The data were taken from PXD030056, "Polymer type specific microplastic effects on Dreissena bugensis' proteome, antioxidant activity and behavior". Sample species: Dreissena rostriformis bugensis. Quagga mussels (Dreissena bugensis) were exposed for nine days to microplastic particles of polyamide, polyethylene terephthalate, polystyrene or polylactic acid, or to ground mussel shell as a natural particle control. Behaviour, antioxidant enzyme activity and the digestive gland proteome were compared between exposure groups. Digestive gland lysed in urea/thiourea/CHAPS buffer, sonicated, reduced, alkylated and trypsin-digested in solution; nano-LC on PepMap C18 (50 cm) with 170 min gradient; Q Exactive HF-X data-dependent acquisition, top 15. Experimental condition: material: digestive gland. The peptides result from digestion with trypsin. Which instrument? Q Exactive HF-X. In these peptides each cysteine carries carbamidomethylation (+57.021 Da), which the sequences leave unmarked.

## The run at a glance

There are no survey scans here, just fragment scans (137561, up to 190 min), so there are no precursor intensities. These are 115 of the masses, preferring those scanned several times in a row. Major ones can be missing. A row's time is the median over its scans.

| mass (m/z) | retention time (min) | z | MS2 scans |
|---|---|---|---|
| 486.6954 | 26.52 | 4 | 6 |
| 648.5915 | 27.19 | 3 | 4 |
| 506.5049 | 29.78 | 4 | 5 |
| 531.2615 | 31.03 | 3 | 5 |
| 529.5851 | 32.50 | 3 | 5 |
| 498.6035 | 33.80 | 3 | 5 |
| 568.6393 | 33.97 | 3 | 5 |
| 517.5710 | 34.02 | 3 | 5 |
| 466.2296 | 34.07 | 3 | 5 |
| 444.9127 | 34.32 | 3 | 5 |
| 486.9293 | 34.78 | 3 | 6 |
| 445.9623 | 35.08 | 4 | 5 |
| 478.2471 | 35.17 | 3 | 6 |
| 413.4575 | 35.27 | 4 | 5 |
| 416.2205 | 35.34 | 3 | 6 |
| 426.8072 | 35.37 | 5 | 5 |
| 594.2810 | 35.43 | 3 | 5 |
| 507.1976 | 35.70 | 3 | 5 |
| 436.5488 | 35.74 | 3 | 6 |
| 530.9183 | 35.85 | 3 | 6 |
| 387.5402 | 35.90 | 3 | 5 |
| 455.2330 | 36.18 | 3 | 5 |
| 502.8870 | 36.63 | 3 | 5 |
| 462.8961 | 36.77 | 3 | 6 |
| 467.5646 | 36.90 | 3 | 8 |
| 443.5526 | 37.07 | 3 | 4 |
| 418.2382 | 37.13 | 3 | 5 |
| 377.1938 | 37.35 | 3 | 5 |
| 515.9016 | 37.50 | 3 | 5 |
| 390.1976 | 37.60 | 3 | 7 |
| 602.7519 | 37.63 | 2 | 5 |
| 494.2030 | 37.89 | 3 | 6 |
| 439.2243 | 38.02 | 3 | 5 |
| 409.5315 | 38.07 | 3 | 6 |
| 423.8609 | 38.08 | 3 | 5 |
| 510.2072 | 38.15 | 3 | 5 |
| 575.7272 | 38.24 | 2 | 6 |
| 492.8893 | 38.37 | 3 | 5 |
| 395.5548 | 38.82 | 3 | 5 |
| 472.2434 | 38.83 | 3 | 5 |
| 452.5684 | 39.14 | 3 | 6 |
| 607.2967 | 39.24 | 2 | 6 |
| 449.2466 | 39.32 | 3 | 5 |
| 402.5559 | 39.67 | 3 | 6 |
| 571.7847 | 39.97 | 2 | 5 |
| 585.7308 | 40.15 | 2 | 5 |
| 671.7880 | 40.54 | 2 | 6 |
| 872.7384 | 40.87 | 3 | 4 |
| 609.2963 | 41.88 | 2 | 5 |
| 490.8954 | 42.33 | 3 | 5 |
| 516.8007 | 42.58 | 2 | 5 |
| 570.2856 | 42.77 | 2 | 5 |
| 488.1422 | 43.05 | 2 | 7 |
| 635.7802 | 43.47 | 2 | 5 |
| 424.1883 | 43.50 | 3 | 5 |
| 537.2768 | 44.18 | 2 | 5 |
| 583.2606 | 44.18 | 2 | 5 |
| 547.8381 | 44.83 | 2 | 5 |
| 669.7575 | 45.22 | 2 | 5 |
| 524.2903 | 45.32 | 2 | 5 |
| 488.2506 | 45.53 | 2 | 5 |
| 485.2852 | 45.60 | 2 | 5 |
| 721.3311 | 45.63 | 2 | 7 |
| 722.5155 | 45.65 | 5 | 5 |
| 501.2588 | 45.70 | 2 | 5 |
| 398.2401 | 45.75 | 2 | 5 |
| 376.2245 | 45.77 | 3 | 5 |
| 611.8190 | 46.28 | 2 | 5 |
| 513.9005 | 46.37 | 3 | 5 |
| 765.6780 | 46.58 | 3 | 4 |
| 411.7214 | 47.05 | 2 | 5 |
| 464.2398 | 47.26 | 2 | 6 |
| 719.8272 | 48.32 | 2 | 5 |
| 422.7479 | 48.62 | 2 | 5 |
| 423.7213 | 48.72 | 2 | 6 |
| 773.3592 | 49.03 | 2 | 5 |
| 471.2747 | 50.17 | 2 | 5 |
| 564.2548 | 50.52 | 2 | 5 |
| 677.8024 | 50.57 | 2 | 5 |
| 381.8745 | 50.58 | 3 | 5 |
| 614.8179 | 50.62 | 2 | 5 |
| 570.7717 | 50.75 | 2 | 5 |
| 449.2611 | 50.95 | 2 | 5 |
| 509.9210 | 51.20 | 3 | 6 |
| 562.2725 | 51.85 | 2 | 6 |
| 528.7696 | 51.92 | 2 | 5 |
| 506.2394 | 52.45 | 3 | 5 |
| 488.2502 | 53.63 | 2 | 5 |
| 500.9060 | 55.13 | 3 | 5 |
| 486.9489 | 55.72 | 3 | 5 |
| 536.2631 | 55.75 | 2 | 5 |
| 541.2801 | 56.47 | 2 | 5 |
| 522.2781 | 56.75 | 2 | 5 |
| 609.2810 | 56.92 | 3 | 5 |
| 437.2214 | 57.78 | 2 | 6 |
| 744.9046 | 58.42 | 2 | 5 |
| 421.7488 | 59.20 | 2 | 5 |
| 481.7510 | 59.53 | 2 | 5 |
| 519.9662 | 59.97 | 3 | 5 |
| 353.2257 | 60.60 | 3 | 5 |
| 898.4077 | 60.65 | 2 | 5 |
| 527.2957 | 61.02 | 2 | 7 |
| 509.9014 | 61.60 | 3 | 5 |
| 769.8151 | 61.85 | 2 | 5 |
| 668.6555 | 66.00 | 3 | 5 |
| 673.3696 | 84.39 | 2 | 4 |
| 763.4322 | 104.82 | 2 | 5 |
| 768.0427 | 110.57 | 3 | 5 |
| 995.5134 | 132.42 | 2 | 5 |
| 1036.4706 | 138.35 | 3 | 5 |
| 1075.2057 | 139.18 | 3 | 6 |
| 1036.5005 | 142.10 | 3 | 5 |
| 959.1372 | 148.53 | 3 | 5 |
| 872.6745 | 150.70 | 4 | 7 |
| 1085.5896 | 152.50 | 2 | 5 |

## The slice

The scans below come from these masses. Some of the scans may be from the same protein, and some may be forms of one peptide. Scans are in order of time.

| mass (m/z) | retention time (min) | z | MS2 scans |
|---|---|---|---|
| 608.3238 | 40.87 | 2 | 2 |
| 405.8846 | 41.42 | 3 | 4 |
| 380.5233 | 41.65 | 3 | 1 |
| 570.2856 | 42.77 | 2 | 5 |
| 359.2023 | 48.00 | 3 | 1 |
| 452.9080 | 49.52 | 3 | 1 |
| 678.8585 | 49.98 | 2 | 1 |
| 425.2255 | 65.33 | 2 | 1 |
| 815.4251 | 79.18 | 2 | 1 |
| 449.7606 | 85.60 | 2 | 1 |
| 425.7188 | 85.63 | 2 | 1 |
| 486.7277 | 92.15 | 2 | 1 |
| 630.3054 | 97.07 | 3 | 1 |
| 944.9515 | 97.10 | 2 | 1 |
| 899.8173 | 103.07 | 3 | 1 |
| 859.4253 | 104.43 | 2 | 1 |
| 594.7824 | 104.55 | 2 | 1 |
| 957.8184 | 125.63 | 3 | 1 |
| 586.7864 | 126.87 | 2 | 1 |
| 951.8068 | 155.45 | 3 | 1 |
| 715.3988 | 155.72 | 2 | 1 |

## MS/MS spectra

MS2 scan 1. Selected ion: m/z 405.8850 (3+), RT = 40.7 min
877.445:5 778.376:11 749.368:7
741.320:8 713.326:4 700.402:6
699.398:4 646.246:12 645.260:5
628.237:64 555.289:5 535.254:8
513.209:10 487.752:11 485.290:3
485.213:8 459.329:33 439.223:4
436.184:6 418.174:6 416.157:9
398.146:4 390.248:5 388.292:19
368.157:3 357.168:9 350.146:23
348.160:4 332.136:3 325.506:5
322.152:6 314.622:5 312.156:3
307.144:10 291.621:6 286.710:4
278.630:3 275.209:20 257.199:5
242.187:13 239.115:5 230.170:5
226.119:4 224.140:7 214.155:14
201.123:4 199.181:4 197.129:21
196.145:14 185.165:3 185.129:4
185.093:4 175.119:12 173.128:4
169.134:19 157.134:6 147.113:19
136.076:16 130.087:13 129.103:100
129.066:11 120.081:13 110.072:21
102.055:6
Peaks accounted for: 147.113 = y1 | 307.144 = y2 | 436.184 = y3 | 535.254 = y4 | 778.376 = y6 | 877.445 = y7 | 439.223 = y7²⁺ | 487.752 = y8²⁺ | 325.506 = y8³⁺ | 129.103 = y1-H2O | 130.087 = y1-NH3 | 418.174 = y3-H2O | 224.140 = b2-H2O | 214.155 = a2 | 102.055 = immonium E
Proposed sequence: QIPVDKVECK
Estimated confidence: secure, 99%
Close rivals: -
Source protein: Eukaryotic translation initiation factor 3 subunit B (DPMN_035275, A0A9D4M701, Dreissena polymorpha)
Apparently also in the isolation window: ETHYDIALKK [z=3] - 275.209 = y2 | 368.157 = b3 | 388.292 = y3 | 459.329 = y4 | 646.246 = b5

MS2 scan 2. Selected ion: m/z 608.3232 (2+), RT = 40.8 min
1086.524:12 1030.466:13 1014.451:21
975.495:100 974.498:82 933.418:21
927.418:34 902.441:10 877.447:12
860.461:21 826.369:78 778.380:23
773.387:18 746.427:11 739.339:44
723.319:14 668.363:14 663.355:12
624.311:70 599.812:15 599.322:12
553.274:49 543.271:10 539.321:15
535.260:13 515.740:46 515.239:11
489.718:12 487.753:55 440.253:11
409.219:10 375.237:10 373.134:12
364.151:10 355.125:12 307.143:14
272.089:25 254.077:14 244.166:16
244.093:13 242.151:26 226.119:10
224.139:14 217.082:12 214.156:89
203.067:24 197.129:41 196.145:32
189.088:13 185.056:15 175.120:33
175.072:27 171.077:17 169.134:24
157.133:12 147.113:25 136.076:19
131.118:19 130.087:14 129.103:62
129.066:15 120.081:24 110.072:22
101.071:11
The same neutral mass as scan 1, at another charge and at about the same time. Recurring here: that scan's y1, y2, y4, y6, y7 and y8²⁺.
Peaks accounted for: 147.113 = y1 | 307.143 = y2 | 535.260 = y4 | 663.355 = y5 | 778.380 = y6 | 877.447 = y7 | 974.498 = y8 | 487.753 = y8²⁺ | 242.151 = b2 | 129.103 = y1-H2O | 130.087 = y1-NH3 | 224.139 = b2-H2O | 101.071 = a1 | 214.156 = a2 | 599.322 = prec-H2O²⁺ | 599.812 = prec-NH3²⁺ | 440.253 = internal-PVDK | 539.321 = internal-PVDKV | 668.363 = internal-PVDKVE | 975.495 = y8 M+1
Proposed sequence: QIPVDKVECK
Estimated confidence: secure, 99%
Close rivals: -
Source protein: Eukaryotic translation initiation factor 3 subunit B (DPMN_035275, A0A9D4M701, Dreissena polymorpha)
Apparently also in the isolation window: DSSTSDAGSFSR [z=2] - 175.120 = y1 | 203.067 = b2 | 409.219 = y3 | 553.274 = y5 | 624.311 = y6 | 739.339 = y7 | 826.369 = y8 | 927.418 = y9 | 1014.451 = y10

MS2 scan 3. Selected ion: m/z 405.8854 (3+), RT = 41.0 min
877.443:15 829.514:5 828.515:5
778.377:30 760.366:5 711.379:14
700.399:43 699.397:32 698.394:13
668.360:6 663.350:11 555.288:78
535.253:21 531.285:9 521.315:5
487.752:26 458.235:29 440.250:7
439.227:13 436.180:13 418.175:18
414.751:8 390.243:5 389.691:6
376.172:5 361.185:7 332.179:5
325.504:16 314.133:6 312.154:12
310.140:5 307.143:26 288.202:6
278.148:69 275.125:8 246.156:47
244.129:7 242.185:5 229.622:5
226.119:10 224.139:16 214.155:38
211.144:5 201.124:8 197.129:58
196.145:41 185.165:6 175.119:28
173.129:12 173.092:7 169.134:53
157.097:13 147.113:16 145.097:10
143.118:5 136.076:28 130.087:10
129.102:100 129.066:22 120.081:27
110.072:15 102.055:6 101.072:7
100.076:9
Same precursor as scan 1 and at about the same time. Shared peaks include that scan's y1, y2, y4, y6, y7, y7²⁺, y8²⁺ and y8³⁺.
Peaks accounted for: 147.113 = y1 | 307.143 = y2 | 535.253 = y4 | 663.350 = y5 | 332.179 = y5²⁺ | 778.377 = y6 | 389.691 = y6²⁺ | 877.443 = y7 | 439.227 = y7²⁺ | 487.752 = y8²⁺ | 325.504 = y8³⁺ | 129.102 = y1-H2O | 130.087 = y1-NH3 | 418.175 = y3-H2O | 760.366 = y6-H2O | 224.139 = b2-H2O | 101.072 = a1 | 214.155 = a2 | 312.154 = internal-PVD | 440.250 = internal-PVDK | 668.360 = internal-PVDKVE | 102.055 = immonium E
Proposed sequence: QIPVDKVECK
Estimated confidence: secure, 99%
Close rivals: -
Source protein: Eukaryotic translation initiation factor 3 subunit B (DPMN_035275, A0A9D4M701, Dreissena polymorpha)

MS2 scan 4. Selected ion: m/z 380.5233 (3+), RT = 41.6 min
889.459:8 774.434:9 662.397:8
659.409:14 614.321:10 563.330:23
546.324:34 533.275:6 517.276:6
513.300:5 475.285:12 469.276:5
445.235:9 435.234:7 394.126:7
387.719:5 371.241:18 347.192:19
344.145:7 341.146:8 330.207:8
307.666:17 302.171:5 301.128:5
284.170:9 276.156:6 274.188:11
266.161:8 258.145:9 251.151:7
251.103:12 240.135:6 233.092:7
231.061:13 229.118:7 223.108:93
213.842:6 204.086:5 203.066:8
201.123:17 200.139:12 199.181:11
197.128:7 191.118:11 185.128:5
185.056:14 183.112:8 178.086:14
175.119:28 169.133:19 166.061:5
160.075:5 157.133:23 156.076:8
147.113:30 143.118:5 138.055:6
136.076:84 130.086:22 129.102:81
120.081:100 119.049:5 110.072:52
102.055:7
Peaks accounted for: 147.113 = y1 | 276.156 = y2 | 347.192 = y3 | 475.285 = y4 | 546.324 = y5 | 659.409 = y6 | 330.207 = y6²⁺ | 774.434 = y7 | 387.719 = y7²⁺ | 889.459 = y8 | 445.235 = y8²⁺ | 251.103 = b2 | 129.102 = y1-H2O | 130.086 = y1-NH3 | 258.145 = y2-H2O | 233.092 = b2-H2O | 223.108 = a2 | 344.145 = internal-DDL | 394.126 = internal-YDD | 102.055 = immonium E | 136.076 = immonium Y
Proposed sequence: SYDDLAKAEK
Estimated confidence: secure, 99%
Close rivals: -
Source protein: GOLD domain-containing protein (DPMN_086615, A0A9D4KQT4, Dreissena polymorpha)

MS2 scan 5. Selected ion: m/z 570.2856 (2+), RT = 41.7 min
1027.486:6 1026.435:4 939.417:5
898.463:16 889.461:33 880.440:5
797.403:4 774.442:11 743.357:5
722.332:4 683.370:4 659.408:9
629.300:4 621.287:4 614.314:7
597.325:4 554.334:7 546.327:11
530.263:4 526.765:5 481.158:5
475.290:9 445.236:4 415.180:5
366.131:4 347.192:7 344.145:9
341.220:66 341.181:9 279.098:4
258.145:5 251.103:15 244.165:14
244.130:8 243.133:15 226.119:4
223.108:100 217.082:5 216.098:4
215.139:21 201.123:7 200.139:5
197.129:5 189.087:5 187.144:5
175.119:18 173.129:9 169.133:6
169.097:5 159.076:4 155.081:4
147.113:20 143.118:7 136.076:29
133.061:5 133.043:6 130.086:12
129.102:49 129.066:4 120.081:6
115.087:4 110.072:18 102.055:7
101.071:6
The same neutral mass as scan 4, at another charge and at about the same time. The peaks in common include scan 4's y1, y3, y4, y5, y6, y7, y8 and y8²⁺.
Peaks accounted for: 147.113 = y1 | 347.192 = y3 | 475.290 = y4 | 546.327 = y5 | 659.408 = y6 | 774.442 = y7 | 889.461 = y8 | 445.236 = y8²⁺ | 526.765 = y9²⁺ | 251.103 = b2 | 366.131 = b3 | 481.158 = b4 | 129.102 = y1-H2O | 130.086 = y1-NH3 | 258.145 = y2-H2O | 223.108 = a2 | 344.145 = internal-DDL | 415.180 = internal-DDLA | 102.055 = immonium E | 136.076 = immonium Y
Proposed sequence: SYDDLAKAEK
Estimated confidence: probable, 90%
Close rivals: -
Source protein: GOLD domain-containing protein (DPMN_086615, A0A9D4KQT4, Dreissena polymorpha)

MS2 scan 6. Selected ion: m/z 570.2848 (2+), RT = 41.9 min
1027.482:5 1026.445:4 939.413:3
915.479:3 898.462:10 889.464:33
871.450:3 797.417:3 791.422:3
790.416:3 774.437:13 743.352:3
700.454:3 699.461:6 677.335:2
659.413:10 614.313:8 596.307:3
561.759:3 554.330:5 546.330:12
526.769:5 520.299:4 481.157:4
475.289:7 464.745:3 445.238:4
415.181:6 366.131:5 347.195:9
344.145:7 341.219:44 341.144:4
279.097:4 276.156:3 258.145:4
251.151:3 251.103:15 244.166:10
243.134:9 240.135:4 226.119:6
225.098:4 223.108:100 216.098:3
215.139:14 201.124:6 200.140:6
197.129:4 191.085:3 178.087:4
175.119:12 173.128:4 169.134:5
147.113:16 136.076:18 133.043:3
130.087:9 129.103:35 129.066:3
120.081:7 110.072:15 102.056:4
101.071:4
Same precursor as scan 5 and at about the same time. Shared peaks include that scan's y3, y4, y5, y6, y7, y8, y8²⁺ and y9²⁺.
Peaks accounted for: 147.113 = y1 | 276.156 = y2 | 347.195 = y3 | 475.289 = y4 | 546.330 = y5 | 659.413 = y6 | 774.437 = y7 | 889.464 = y8 | 445.238 = y8²⁺ | 526.769 = y9²⁺ | 251.103 = b2 | 366.131 = b3 | 481.157 = b4 | 129.103 = y1-H2O | 130.087 = y1-NH3 | 258.145 = y2-H2O | 871.450 = y8-H2O | 223.108 = a2 | 200.140 = internal-AK | 279.097 = internal-YD | 344.145 = internal-DDL | 415.181 = internal-DDLA | 102.056 = immonium E | 136.076 = immonium Y
Proposed sequence: SYDDLAKAEK
Estimated confidence: secure, 99%
Close rivals: -
Source protein: GOLD domain-containing protein (DPMN_086615, A0A9D4KQT4, Dreissena polymorpha)

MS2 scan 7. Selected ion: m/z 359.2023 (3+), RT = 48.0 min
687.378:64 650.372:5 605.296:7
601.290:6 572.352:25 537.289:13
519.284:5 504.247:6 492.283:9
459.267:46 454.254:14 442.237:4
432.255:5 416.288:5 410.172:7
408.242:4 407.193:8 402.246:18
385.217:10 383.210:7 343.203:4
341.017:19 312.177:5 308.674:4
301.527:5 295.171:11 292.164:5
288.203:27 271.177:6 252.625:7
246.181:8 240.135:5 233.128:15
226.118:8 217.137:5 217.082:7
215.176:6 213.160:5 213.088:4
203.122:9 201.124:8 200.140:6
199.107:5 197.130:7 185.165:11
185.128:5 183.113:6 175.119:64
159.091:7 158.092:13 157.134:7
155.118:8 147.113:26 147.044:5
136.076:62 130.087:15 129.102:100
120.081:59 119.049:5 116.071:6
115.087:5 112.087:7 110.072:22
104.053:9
Peaks accounted for: 175.119 = y1 | 288.203 = y2 | 402.246 = y3 | 459.267 = y4 | 572.352 = y5 | 687.378 = y6 | 408.242 = y7²⁺ | 504.247 = b4 | 252.625 = b4²⁺ | 158.092 = y1-NH3 | 271.177 = y2-NH3 | 385.217 = y3-NH3 | 442.237 = y4-NH3 | 233.128 = a2 | 292.164 = internal-YK | 407.193 = internal-YKD | 112.087 = immonium R-NH3 | 136.076 = immonium Y
Proposed sequence: PYKDLGNLR
Estimated confidence: secure, 99%
Close rivals: -
Source protein: Eukaryotic translation initiation factor 3 subunit B (DPMN_035275, A0A9D4M701, Dreissena polymorpha)

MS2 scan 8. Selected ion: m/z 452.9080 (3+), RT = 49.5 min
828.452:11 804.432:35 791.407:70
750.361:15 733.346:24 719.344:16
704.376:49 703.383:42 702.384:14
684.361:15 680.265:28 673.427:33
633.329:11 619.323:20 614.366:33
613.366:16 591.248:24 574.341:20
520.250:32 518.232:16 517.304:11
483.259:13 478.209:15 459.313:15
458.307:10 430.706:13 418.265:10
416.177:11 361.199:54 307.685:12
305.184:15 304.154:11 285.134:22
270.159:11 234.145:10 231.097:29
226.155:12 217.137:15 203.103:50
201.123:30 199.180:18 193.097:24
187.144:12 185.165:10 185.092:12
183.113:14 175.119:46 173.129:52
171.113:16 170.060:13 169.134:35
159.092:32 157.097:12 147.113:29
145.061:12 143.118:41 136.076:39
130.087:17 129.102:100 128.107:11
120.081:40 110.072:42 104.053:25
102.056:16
Peaks accounted for: 147.113 = y1 | 517.304 = y4 | 614.366 = y5 | 307.685 = y5²⁺ | 828.452 = y7 | 483.259 = y8²⁺ | 129.102 = y1-H2O | 130.087 = y1-NH3 | 217.137 = a2 | 104.053 = immonium M | 110.072 = immonium H | 120.081 = immonium F
Proposed sequence: LMFHVDPNQKK
Estimated confidence: favoured, 75%
Close rivals: -
Source protein: GOLD domain-containing protein (DPMN_086615, A0A9D4KQT4, Dreissena polymorpha), if the peptide is right

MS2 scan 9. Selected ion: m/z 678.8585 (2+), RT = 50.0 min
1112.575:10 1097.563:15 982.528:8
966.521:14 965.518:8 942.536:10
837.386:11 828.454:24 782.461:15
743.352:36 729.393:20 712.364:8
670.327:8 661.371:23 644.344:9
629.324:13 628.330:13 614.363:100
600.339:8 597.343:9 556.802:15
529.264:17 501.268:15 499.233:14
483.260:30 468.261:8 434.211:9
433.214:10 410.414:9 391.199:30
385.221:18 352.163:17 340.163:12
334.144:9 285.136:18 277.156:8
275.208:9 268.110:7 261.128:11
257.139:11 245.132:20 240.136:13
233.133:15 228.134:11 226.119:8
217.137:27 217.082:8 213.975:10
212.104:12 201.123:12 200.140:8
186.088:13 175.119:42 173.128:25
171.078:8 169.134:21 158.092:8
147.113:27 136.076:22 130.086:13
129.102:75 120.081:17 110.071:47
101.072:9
Peaks accounted for: 147.113 = y1 | 275.208 = y2 | 614.363 = y5 | 729.393 = y6 | 828.454 = y7 | 965.518 = y8 | 483.260 = y8²⁺ | 1112.575 = y9 | 556.802 = y9²⁺ | 245.132 = b2 | 529.264 = b4 | 628.330 = b5 | 743.352 = b6 | 129.102 = y1-H2O | 130.086 = y1-NH3 | 597.343 = y5-NH3 | 712.364 = y6-NH3 | 217.137 = a2 | 212.104 = internal-PN | 257.139 = internal-FH-CO | 285.136 = internal-FH | 340.163 = internal-PNQ | 352.163 = internal-HVD | 499.233 = internal-FHVD | 101.072 = immonium Q | 110.071 = immonium H | 120.081 = immonium F
Proposed sequence: LMFHVDPNQKK
Estimated confidence: secure, 99%
Close rivals: -
Source protein: GOLD domain-containing protein (DPMN_086615, A0A9D4KQT4, Dreissena polymorpha)

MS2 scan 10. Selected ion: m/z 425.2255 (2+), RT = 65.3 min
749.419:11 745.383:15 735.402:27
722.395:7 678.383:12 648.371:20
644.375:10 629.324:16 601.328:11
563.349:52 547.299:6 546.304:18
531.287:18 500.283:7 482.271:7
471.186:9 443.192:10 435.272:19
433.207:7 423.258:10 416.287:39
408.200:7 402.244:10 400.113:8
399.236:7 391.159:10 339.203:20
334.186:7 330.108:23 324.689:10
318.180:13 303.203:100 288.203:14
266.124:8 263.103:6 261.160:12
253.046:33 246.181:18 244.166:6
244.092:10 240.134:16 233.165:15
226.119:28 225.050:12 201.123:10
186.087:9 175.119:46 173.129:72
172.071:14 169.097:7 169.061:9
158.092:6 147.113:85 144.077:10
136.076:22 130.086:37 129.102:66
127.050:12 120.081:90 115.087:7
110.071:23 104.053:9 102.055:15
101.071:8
Peaks accounted for: 147.113 = y1 | 246.181 = y2 | 303.203 = y3 | 416.287 = y4 | 563.349 = y5 | 678.383 = y6 | 735.402 = y7 | 172.071 = b2 | 129.102 = y1-H2O | 130.086 = y1-NH3 | 144.077 = a2 | 318.180 = internal-FLG | 433.207 = internal-GDFL | 120.081 = immonium F
Proposed sequence: NGDFLGVK
Estimated confidence: secure, 99%
Close rivals: -
Source protein: Eukaryotic translation initiation factor 3 subunit B (DPMN_035275, A0A9D4M701, Dreissena polymorpha)

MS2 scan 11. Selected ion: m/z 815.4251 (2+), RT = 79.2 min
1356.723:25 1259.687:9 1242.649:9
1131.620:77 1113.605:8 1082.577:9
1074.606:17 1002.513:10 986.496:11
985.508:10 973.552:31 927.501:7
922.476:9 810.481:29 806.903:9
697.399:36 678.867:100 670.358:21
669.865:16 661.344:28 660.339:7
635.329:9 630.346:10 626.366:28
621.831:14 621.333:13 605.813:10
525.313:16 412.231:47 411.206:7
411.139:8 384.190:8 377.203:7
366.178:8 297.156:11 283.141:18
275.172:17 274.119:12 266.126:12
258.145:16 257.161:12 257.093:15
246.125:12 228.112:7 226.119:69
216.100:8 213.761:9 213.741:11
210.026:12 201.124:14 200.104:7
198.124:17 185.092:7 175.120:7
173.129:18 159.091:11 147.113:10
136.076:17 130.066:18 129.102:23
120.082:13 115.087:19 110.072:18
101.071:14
Peaks accounted for: 147.113 = y1 | 275.172 = y2 | 412.231 = y3 | 525.313 = y4 | 626.366 = y5 | 697.399 = y6 | 810.481 = y7 | 973.552 = y8 | 1074.606 = y9 | 1131.620 = y10 | 1259.687 = y11 | 630.346 = y11²⁺ | 1356.723 = y12 | 678.867 = y12²⁺ | 274.119 = b2 | 129.102 = y1-H2O | 257.161 = y2-H2O | 258.145 = y2-NH3 | 1113.605 = y10-H2O | 1242.649 = y11-NH3 | 621.333 = y11-H2O²⁺ | 621.831 = y11-NH3²⁺ | 669.865 = y12-H2O²⁺ | 670.358 = y12-NH3²⁺ | 246.125 = a2 | 806.903 = prec-NH3²⁺ | 185.092 = internal-SP | 198.124 = internal-PQ-CO | 226.119 = internal-PQ | 266.126 = internal-HQ | 283.141 = internal-PQG | 384.190 = internal-PQGT | 660.339 = internal-PQGTYL | 101.071 = immonium Q | 110.072 = immonium H | 136.076 = immonium Y | 159.091 = immonium W
Proposed sequence: WSPQGTYLATLHQK
Estimated confidence: secure, 99%
Close rivals: -
Source protein: Eukaryotic translation initiation factor 3 subunit B (DPMN_035275, A0A9D4M701, Dreissena polymorpha)

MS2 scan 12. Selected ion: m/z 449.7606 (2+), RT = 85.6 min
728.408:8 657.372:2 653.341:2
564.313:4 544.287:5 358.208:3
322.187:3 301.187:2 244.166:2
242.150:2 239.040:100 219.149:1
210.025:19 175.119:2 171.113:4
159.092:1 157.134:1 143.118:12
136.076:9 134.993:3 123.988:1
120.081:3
Peaks accounted for: 244.166 = y2 | 301.187 = y3 | 358.208 = y4 | 544.287 = y5 | 657.372 = y6 | 728.408 = y7 | 171.113 = b2 | 242.150 = b3 | 143.118 = a2 | 159.092 = immonium W
Proposed sequence: GIALWGGPK
Estimated confidence: secure, 99%
Close rivals: -
Source protein: Eukaryotic translation initiation factor 3 subunit B (DPMN_035275, A0A9D4M701, Dreissena polymorpha)

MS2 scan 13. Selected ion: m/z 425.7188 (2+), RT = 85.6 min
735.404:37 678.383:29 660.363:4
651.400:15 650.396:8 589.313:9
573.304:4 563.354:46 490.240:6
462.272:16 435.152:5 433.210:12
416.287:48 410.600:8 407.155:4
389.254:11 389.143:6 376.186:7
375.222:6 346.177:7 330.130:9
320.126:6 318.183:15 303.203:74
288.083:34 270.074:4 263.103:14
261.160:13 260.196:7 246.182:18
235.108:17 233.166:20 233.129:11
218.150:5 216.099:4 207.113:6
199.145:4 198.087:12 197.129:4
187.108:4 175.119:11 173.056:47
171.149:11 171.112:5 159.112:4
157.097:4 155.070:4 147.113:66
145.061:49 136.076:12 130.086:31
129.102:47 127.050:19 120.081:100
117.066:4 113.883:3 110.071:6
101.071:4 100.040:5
Relative to scan 10, the neutral mass is about 0.99 Da heavier. Shared peaks include that scan's y1, y2, y3, y4, y5, y6 and y7. Shifted by that mass: scan 10's b2 to 173.056.
Peaks accounted for: 147.113 = y1 | 246.182 = y2 | 303.203 = y3 | 416.287 = y4 | 563.354 = y5 | 678.383 = y6 | 735.404 = y7 | 173.056 = b2 | 288.083 = b3 | 435.152 = b4 | 129.102 = y1-H2O | 130.086 = y1-NH3 | 270.074 = b3-H2O | 145.061 = a2 | 407.155 = a4 | 157.097 = internal-GV | 171.112 = internal-LG | 233.166 = internal-FL-CO | 235.108 = internal-DF-CO | 261.160 = internal-FL | 263.103 = internal-DF | 318.183 = internal-FLG | 320.126 = internal-GDF | 376.186 = internal-DFL | 433.210 = internal-GDFL | 120.081 = immonium F
Proposed sequence: N(+0.98)GDFLGVK
Estimated confidence: secure, 99%
Close rivals: -
Source protein: Eukaryotic translation initiation factor 3 subunit B (DPMN_035275, A0A9D4M701, Dreissena polymorpha)

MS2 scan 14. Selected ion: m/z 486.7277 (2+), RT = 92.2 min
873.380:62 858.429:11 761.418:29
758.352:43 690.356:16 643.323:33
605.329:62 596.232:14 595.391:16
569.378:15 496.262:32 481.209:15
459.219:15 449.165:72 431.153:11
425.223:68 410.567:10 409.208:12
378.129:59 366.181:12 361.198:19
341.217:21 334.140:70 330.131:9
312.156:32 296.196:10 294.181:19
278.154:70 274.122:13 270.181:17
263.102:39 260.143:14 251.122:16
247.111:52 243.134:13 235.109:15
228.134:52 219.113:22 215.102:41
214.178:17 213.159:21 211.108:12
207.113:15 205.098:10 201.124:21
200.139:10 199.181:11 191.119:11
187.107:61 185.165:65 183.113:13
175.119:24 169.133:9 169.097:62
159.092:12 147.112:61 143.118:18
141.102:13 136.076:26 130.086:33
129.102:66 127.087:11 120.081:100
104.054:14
Peaks accounted for: 147.112 = y1 | 278.154 = y2 | 425.223 = y3 | 496.262 = y4 | 643.323 = y5 | 758.352 = y6 | 873.380 = y7 | 215.102 = b2 | 330.131 = b3 | 129.102 = y1-H2O | 130.086 = y1-NH3 | 260.143 = y2-H2O | 187.107 = a2 | 334.140 = internal-DFA | 366.181 = internal-FAF | 378.129 = internal-DDF | 449.165 = internal-DDFA | 481.209 = internal-DFAF | 104.054 = immonium M | 120.081 = immonium F
Proposed sequence: VDDFAFMK
Estimated confidence: secure, 99%
Close rivals: -
Source protein: GOLD domain-containing protein (DPMN_086615, A0A9D4KQT4, Dreissena polymorpha)

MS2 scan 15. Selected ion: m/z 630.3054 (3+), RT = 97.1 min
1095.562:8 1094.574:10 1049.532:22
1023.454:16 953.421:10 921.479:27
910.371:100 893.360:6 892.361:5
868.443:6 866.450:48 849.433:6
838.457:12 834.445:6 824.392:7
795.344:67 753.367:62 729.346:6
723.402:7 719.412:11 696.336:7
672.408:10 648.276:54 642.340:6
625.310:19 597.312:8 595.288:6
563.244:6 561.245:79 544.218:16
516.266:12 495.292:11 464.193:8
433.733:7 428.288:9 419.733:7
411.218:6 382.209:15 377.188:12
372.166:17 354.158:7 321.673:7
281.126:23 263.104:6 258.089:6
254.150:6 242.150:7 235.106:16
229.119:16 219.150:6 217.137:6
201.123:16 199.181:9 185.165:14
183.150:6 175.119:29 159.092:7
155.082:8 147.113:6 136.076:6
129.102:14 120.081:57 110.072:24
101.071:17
Peaks accounted for: 175.119 = y1 | 464.193 = y3 | 561.245 = y4 | 281.126 = y4²⁺ | 648.276 = y5 | 795.344 = y6 | 910.371 = y7 | 1023.454 = y8 | 235.106 = b2 | 372.166 = b3 | 625.310 = b6 | 753.367 = b7 | 377.188 = b7²⁺ | 866.450 = b8 | 433.733 = b8²⁺ | 1094.574 = b10 | 544.218 = y4-NH3 | 892.361 = y7-H2O | 354.158 = b3-H2O | 849.433 = b8-NH3 | 597.312 = a6 | 838.457 = a8 | 155.082 = internal-PG | 201.123 = internal-ID-CO | 229.119 = internal-ID | 242.150 = internal-QL | 254.150 = internal-PGV | 258.089 = internal-PC | 263.104 = internal-DF | 382.209 = internal-PGVQ | 495.292 = internal-PGVQL | 101.071 = immonium Q | 110.072 = immonium H | 120.081 = immonium F | 893.360 = y7-H2O M+1
Proposed sequence: FSHPGVQLIDFSPCER
Estimated confidence: secure, 99%
Close rivals: -
Source protein: Eukaryotic translation initiation factor 3 subunit B (DPMN_035275, A0A9D4M701, Dreissena polymorpha)

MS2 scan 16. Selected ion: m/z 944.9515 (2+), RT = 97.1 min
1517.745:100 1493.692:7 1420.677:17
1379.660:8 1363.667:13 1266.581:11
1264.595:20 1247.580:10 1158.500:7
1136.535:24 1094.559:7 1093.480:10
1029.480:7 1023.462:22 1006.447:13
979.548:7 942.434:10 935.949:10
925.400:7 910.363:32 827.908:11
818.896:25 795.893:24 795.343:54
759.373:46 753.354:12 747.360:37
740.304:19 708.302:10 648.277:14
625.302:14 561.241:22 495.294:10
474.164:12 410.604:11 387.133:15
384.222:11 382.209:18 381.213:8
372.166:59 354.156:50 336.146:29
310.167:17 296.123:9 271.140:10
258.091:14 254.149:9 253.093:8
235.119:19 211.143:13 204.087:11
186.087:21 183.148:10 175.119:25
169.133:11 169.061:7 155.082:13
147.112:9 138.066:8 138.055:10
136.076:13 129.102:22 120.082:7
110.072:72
Same neutral mass as scan 15, at another charge and at about the same time. Recurring here: scan 15's b7, b10, y1, y4, y5, y6, y7 and y8.
Peaks accounted for: 175.119 = y1 | 561.241 = y4 | 648.277 = y5 | 795.343 = y6 | 910.363 = y7 | 1023.462 = y8 | 1136.535 = y9 | 1264.595 = y10 | 1363.667 = y11 | 1420.677 = y12 | 1517.745 = y13 | 759.373 = y13²⁺ | 827.908 = y14²⁺ | 372.166 = b3 | 625.302 = b6 | 753.354 = b7 | 979.548 = b9 | 1094.559 = b10 | 1006.447 = y8-NH3 | 1247.580 = y10-NH3 | 818.896 = y14-H2O²⁺ | 354.156 = b3-H2O | 935.949 = prec-H2O²⁺ | 155.082 = internal-PG | 235.119 = internal-HP | 254.149 = internal-PGV | 258.091 = internal-PC | 382.209 = internal-PGVQ | 387.133 = internal-PCE | 474.164 = internal-SPCE | 495.294 = internal-PGVQL | 110.072 = immonium H | 120.082 = immonium F
Proposed sequence: FSHPGVQLIDFSPCER
Estimated confidence: secure, 99%
Close rivals: -
Source protein: Eukaryotic translation initiation factor 3 subunit B (DPMN_035275, A0A9D4M701, Dreissena polymorpha)

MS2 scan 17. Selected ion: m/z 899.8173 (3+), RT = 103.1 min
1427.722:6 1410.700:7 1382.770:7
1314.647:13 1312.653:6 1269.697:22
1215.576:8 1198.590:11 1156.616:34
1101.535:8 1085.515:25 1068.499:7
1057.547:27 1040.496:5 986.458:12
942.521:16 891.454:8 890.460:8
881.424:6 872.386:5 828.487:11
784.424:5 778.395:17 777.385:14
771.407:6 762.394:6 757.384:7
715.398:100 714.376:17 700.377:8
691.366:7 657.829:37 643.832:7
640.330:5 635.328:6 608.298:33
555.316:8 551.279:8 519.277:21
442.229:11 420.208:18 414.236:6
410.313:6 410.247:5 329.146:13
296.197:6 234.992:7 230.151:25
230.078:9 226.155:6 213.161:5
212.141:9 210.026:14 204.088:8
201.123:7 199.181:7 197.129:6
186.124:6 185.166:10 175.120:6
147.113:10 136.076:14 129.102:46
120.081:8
Peaks accounted for: 147.113 = y1 | 420.208 = y4 | 519.277 = y5 | 715.398 = y7 | 828.487 = y8 | 942.521 = y9 | 1057.547 = y10 | 1156.616 = y11 | 1269.697 = y12 | 1382.770 = y13 | 230.151 = b2 | 1101.535 = b10 | 551.279 = b10²⁺ | 1215.576 = b11 | 608.298 = b11²⁺ | 1314.647 = b12 | 657.829 = b12²⁺ | 1427.722 = b13 | 714.376 = b13²⁺ | 129.102 = y1-H2O | 212.141 = b2-H2O | 1410.700 = b13-NH3 | 762.394 = b14-NH3²⁺ | 185.166 = internal-VI-CO | 197.129 = internal-PV | 201.123 = internal-SI | 213.161 = internal-VI | 226.155 = internal-KP | 230.078 = internal-DN | 296.197 = internal-PVV | 329.146 = internal-DNV | 442.229 = internal-PKDT
Proposed sequence: TKPKDTDSIDNVIIVDNIPVVGSEK selected as M+1
Estimated confidence: secure, 99%
Close rivals: -
Source protein: Eukaryotic translation initiation factor 3 subunit B (DPMN_035275, A0A9D4M701, Dreissena polymorpha)

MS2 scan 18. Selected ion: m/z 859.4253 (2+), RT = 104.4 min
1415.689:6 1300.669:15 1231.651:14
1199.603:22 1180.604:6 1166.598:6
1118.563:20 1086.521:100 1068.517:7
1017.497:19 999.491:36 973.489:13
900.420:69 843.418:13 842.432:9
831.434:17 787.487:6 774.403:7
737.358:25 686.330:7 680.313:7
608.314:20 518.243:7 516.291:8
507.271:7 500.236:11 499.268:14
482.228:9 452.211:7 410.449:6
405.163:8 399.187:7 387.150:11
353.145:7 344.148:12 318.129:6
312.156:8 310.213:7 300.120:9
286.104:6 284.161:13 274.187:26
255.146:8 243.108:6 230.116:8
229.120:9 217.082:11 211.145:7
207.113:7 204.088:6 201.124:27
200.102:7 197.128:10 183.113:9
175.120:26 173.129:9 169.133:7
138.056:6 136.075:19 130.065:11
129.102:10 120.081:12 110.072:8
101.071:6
Peaks accounted for: 175.120 = y1 | 507.271 = y4 | 608.314 = y5 | 737.358 = y6 | 900.420 = y7 | 999.491 = y8 | 1086.521 = y9 | 1199.603 = y10 | 1300.669 = y11 | 1415.689 = y12 | 201.124 = b2 | 518.243 = b5 | 1068.517 = y9-H2O | 183.113 = b2-H2O | 284.161 = b3-H2O | 399.187 = b4-H2O | 500.236 = b5-H2O | 173.129 = a2 | 217.082 = internal-TD | 300.120 = internal-TDT-H2O | 318.129 = internal-TDT | 405.163 = internal-STDT | 120.081 = immonium F | 136.075 = immonium Y
Proposed sequence: LSTDTLSVYETANFR selected as M+1
Estimated confidence: secure, 99%
Close rivals: -
Source protein: Eukaryotic translation initiation factor 3 subunit B (DPMN_035275, A0A9D4M701, Dreissena polymorpha)

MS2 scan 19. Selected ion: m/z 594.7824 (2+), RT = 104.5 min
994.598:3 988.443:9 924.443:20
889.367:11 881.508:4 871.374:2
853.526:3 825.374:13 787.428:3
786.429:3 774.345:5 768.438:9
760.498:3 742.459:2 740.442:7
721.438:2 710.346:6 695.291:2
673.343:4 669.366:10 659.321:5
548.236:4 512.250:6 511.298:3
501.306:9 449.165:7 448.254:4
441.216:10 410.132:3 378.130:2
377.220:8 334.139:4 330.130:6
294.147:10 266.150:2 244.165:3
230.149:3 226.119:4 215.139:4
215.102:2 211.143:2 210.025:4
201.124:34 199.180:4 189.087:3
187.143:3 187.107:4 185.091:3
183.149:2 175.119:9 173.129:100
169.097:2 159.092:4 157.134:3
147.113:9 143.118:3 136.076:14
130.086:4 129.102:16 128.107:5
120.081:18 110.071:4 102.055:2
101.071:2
Peaks accounted for: 147.113 = y1 | 294.147 = y2 | 441.216 = y3 | 512.250 = y4 | 659.321 = y5 | 774.345 = y6 | 889.367 = y7 | 988.443 = y8 | 201.124 = b2 | 129.102 = y1-H2O | 130.086 = y1-NH3 | 230.149 = y2-CH4SO | 377.220 = y3-CH4SO | 448.254 = y4-CH4SO | 710.346 = y6-CH4SO | 825.374 = y7-CH4SO | 871.374 = y7-H2O | 924.443 = y8-CH4SO | 173.129 = a2 | 187.107 = internal-VD-CO | 215.102 = internal-VD | 330.130 = internal-VDD | 334.139 = internal-DFA | 378.130 = internal-DDF | 449.165 = internal-DDFA | 120.081 = immonium F
Proposed sequence: SIVDDFAFM(+15.99)K
Estimated confidence: secure, 99%
Close rivals: -
Source protein: GOLD domain-containing protein (DPMN_086615, A0A9D4KQT4, Dreissena polymorpha)

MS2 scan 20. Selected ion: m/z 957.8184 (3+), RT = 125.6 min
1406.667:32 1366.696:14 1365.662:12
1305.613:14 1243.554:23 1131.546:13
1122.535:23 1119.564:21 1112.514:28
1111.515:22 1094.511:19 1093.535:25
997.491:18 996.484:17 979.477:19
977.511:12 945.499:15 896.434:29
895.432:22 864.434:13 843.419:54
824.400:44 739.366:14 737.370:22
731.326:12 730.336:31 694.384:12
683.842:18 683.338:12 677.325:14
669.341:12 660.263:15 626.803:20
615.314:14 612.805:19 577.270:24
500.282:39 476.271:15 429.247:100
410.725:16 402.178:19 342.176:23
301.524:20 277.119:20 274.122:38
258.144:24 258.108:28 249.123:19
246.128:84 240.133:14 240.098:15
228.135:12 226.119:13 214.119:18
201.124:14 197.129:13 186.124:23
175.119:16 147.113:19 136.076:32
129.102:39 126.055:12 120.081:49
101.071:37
Peaks accounted for: 147.113 = y1 | 429.247 = y4 | 500.282 = y5 | 615.314 = y6 | 730.336 = y7 | 843.419 = y8 | 1119.564 = y10 | 1305.613 = y12 | 1406.667 = y13 | 274.122 = b2 | 402.178 = b3 | 660.263 = b5 | 577.270 = b9²⁺ | 626.803 = b10²⁺ | 1365.662 = b11 | 683.338 = b11²⁺ | 129.102 = y1-H2O | 258.144 = y2-NH3 | 246.128 = a2 | 201.124 = internal-VT | 226.119 = internal-APG | 240.098 = internal-QE-H2O | 258.108 = internal-QE | 101.071 = immonium Q | 136.076 = immonium Y | 683.842 = b11²⁺ M+1
Proposed sequence: CLQEEIHKDVLVTGEYLLDDAPGQK selected as M+1
Estimated confidence: secure, 99%
Close rivals: -
Source protein: GOLD domain-containing protein (DPMN_086615, A0A9D4KQT4, Dreissena polymorpha)

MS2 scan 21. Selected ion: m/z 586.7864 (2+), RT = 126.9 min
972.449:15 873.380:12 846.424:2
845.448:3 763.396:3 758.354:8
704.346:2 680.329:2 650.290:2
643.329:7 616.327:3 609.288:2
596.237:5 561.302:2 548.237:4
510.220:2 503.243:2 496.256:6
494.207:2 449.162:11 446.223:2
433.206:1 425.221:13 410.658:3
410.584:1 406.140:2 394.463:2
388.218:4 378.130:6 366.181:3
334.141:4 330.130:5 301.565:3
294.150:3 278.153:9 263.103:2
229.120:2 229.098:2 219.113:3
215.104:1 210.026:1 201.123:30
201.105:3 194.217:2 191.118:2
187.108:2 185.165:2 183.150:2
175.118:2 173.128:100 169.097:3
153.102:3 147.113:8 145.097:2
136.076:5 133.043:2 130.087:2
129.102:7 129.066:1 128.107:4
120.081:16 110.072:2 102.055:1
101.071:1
Against scan 19, the neutral mass is about 15.99 Da lighter. Recurring here: scan 19's b2 and y1. Moved by the same mass: that scan's y2 to 278.153, y3 to 425.221, y4 to 496.256, y5 to 643.329, y6 to 758.354.
Peaks accounted for: 147.113 = y1 | 278.153 = y2 | 425.221 = y3 | 496.256 = y4 | 643.329 = y5 | 758.354 = y6 | 873.380 = y7 | 972.449 = y8 | 201.123 = b2 | 129.102 = y1-H2O | 130.087 = y1-NH3 | 173.128 = a2 | 187.108 = internal-VD-CO | 191.118 = internal-FA-CO | 215.104 = internal-VD | 219.113 = internal-FA | 263.103 = internal-DF | 330.130 = internal-VDD | 334.141 = internal-DFA | 366.181 = internal-FAF | 378.130 = internal-DDF | 120.081 = immonium F
Proposed sequence: SIVDDFAFMK
Estimated confidence: secure, 99%
Close rivals: -
Source protein: GOLD domain-containing protein (DPMN_086615, A0A9D4KQT4, Dreissena polymorpha)

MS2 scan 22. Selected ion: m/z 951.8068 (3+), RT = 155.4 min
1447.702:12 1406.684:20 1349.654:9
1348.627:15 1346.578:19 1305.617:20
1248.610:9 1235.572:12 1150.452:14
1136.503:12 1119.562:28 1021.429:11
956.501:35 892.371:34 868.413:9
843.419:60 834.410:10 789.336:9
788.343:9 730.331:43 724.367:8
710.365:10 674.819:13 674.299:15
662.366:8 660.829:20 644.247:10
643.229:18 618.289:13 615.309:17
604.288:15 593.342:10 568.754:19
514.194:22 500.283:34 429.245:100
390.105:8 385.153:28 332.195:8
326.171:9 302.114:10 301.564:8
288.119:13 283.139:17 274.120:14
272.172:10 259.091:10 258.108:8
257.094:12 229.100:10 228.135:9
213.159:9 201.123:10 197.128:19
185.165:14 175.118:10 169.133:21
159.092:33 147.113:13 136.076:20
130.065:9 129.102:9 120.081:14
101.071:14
Peaks accounted for: 147.113 = y1 | 332.195 = y3 | 429.245 = y4 | 500.283 = y5 | 615.309 = y6 | 730.331 = y7 | 843.419 = y8 | 956.501 = y9 | 1119.562 = y10 | 1248.610 = y11 | 1305.617 = y12 | 1406.684 = y13 | 274.120 = b2 | 385.153 = b3 | 514.194 = b4 | 643.229 = b5 | 1136.503 = b9 | 568.754 = b9²⁺ | 1235.572 = b10 | 618.289 = b10²⁺ | 724.367 = b12²⁺ | 129.102 = y1-H2O | 185.165 = internal-VL-CO | 201.123 = internal-VT | 213.159 = internal-VL | 259.091 = internal-EE | 283.139 = internal-PGQ | 288.119 = internal-TGE | 101.071 = immonium Q | 136.076 = immonium Y
Proposed sequence: CLQ(-17.03)EEIHKDVLVTGEYLLDDAPGQK
Estimated confidence: favoured, 75%
Close rivals: -
Source protein: GOLD domain-containing protein (DPMN_086615, A0A9D4KQT4, Dreissena polymorpha), if the peptide is right

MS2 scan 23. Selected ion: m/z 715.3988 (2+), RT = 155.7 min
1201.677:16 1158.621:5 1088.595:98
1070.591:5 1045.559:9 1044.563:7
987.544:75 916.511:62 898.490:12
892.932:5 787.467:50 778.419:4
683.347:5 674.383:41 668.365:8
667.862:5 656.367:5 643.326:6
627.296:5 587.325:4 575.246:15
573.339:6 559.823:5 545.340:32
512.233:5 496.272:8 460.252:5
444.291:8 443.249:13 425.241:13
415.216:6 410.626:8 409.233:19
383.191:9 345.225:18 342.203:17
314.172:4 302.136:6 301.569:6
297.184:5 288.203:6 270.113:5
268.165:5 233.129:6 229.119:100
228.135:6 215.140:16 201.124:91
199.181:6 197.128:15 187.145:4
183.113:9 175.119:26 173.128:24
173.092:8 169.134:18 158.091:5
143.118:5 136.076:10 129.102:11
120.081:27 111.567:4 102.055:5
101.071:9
Peaks accounted for: 175.119 = y1 | 288.203 = y2 | 345.225 = y3 | 444.291 = y4 | 545.340 = y5 | 674.383 = y6 | 787.467 = y7 | 916.511 = y8 | 987.544 = y9 | 1088.595 = y10 | 1201.677 = y11 | 229.119 = b2 | 342.203 = b3 | 443.249 = b4 | 643.326 = b6 | 158.091 = y1-NH3 | 656.367 = y6-H2O | 898.490 = y8-H2O | 1070.591 = y10-H2O | 425.241 = b4-H2O | 496.272 = b5-H2O | 201.124 = a2 | 173.092 = internal-TA | 187.145 = internal-LT-CO | 197.128 = internal-LT-H2O | 215.140 = internal-LT | 302.136 = internal-TAE | 314.172 = internal-AEL | 415.216 = internal-LTAE | 102.055 = immonium E
Proposed sequence: DLLTAELETVGIR
Estimated confidence: secure, 99%
Close rivals: -
Source protein: Developmentally-regulated GTP-binding protein 2 (DPMN_023720, A0A9D4LMS3, Dreissena polymorpha)

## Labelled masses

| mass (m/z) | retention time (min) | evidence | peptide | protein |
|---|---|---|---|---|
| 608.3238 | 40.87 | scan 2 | QIPVDKVECK | Eukaryotic translation initiation factor 3 subunit B (A0A9D4M701) |
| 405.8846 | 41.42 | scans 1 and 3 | QIPVDKVECK | Eukaryotic translation initiation factor 3 subunit B (A0A9D4M701) |
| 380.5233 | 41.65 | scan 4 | SYDDLAKAEK | GOLD domain-containing protein (A0A9D4KQT4) |
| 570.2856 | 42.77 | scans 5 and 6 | SYDDLAKAEK | GOLD domain-containing protein (A0A9D4KQT4) |
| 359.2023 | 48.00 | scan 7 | PYKDLGNLR | Eukaryotic translation initiation factor 3 subunit B (A0A9D4M701) |
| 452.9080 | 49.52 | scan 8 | LMFHVDPNQKK (uncertain) | GOLD domain-containing protein (A0A9D4KQT4), if the peptide is right |
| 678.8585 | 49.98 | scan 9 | LMFHVDPNQKK | GOLD domain-containing protein (A0A9D4KQT4) |
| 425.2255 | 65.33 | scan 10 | NGDFLGVK | Eukaryotic translation initiation factor 3 subunit B (A0A9D4M701) |
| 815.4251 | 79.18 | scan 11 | WSPQGTYLATLHQK | Eukaryotic translation initiation factor 3 subunit B (A0A9D4M701) |
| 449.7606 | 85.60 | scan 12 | GIALWGGPK | Eukaryotic translation initiation factor 3 subunit B (A0A9D4M701) |
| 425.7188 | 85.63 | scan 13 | N(+0.98)GDFLGVK | Eukaryotic translation initiation factor 3 subunit B (A0A9D4M701) |
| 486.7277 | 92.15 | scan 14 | VDDFAFMK | GOLD domain-containing protein (A0A9D4KQT4) |
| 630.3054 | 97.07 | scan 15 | FSHPGVQLIDFSPCER | Eukaryotic translation initiation factor 3 subunit B (A0A9D4M701) |
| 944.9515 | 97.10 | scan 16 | FSHPGVQLIDFSPCER | Eukaryotic translation initiation factor 3 subunit B (A0A9D4M701) |
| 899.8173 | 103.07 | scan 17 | TKPKDTDSIDNVIIVDNIPVVGSEK selected as M+1 | Eukaryotic translation initiation factor 3 subunit B (A0A9D4M701) |
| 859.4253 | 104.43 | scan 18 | LSTDTLSVYETANFR selected as M+1 | Eukaryotic translation initiation factor 3 subunit B (A0A9D4M701) |
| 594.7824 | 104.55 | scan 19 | SIVDDFAFM(+15.99)K | GOLD domain-containing protein (A0A9D4KQT4) |
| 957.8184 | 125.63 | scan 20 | CLQEEIHKDVLVTGEYLLDDAPGQK selected as M+1 | GOLD domain-containing protein (A0A9D4KQT4) |
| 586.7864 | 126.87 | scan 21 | SIVDDFAFMK | GOLD domain-containing protein (A0A9D4KQT4) |
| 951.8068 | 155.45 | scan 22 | CLQ(-17.03)EEIHKDVLVTGEYLLDDAPGQK (uncertain) | GOLD domain-containing protein (A0A9D4KQT4), if the peptide is right |
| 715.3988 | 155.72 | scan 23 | DLLTAELETVGIR | Developmentally-regulated GTP-binding protein 2 (A0A9D4LMS3) |

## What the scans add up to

- Scans 1, 2, 3, 7, 10, 11, 12, 13, 15, 16, 17 and 18: 8 peptides of Eukaryotic translation initiation factor 3 subunit B (DPMN_035275, A0A9D4M701, Dreissena polymorpha). These scans cover residues 56-80, 168-176, 229-251, 258-273, 330-344, 411-418 and 452-461 of its 713 residues.
- Scans 4, 5, 6, 9, 14, 19, 20 and 21: 5 peptides of GOLD domain-containing protein (DPMN_086615, A0A9D4KQT4, Dreissena polymorpha). These scans cover residues 21-56, 121-130 and 147-156 of its 206 residues. Scans 8 and 22 may belong here too.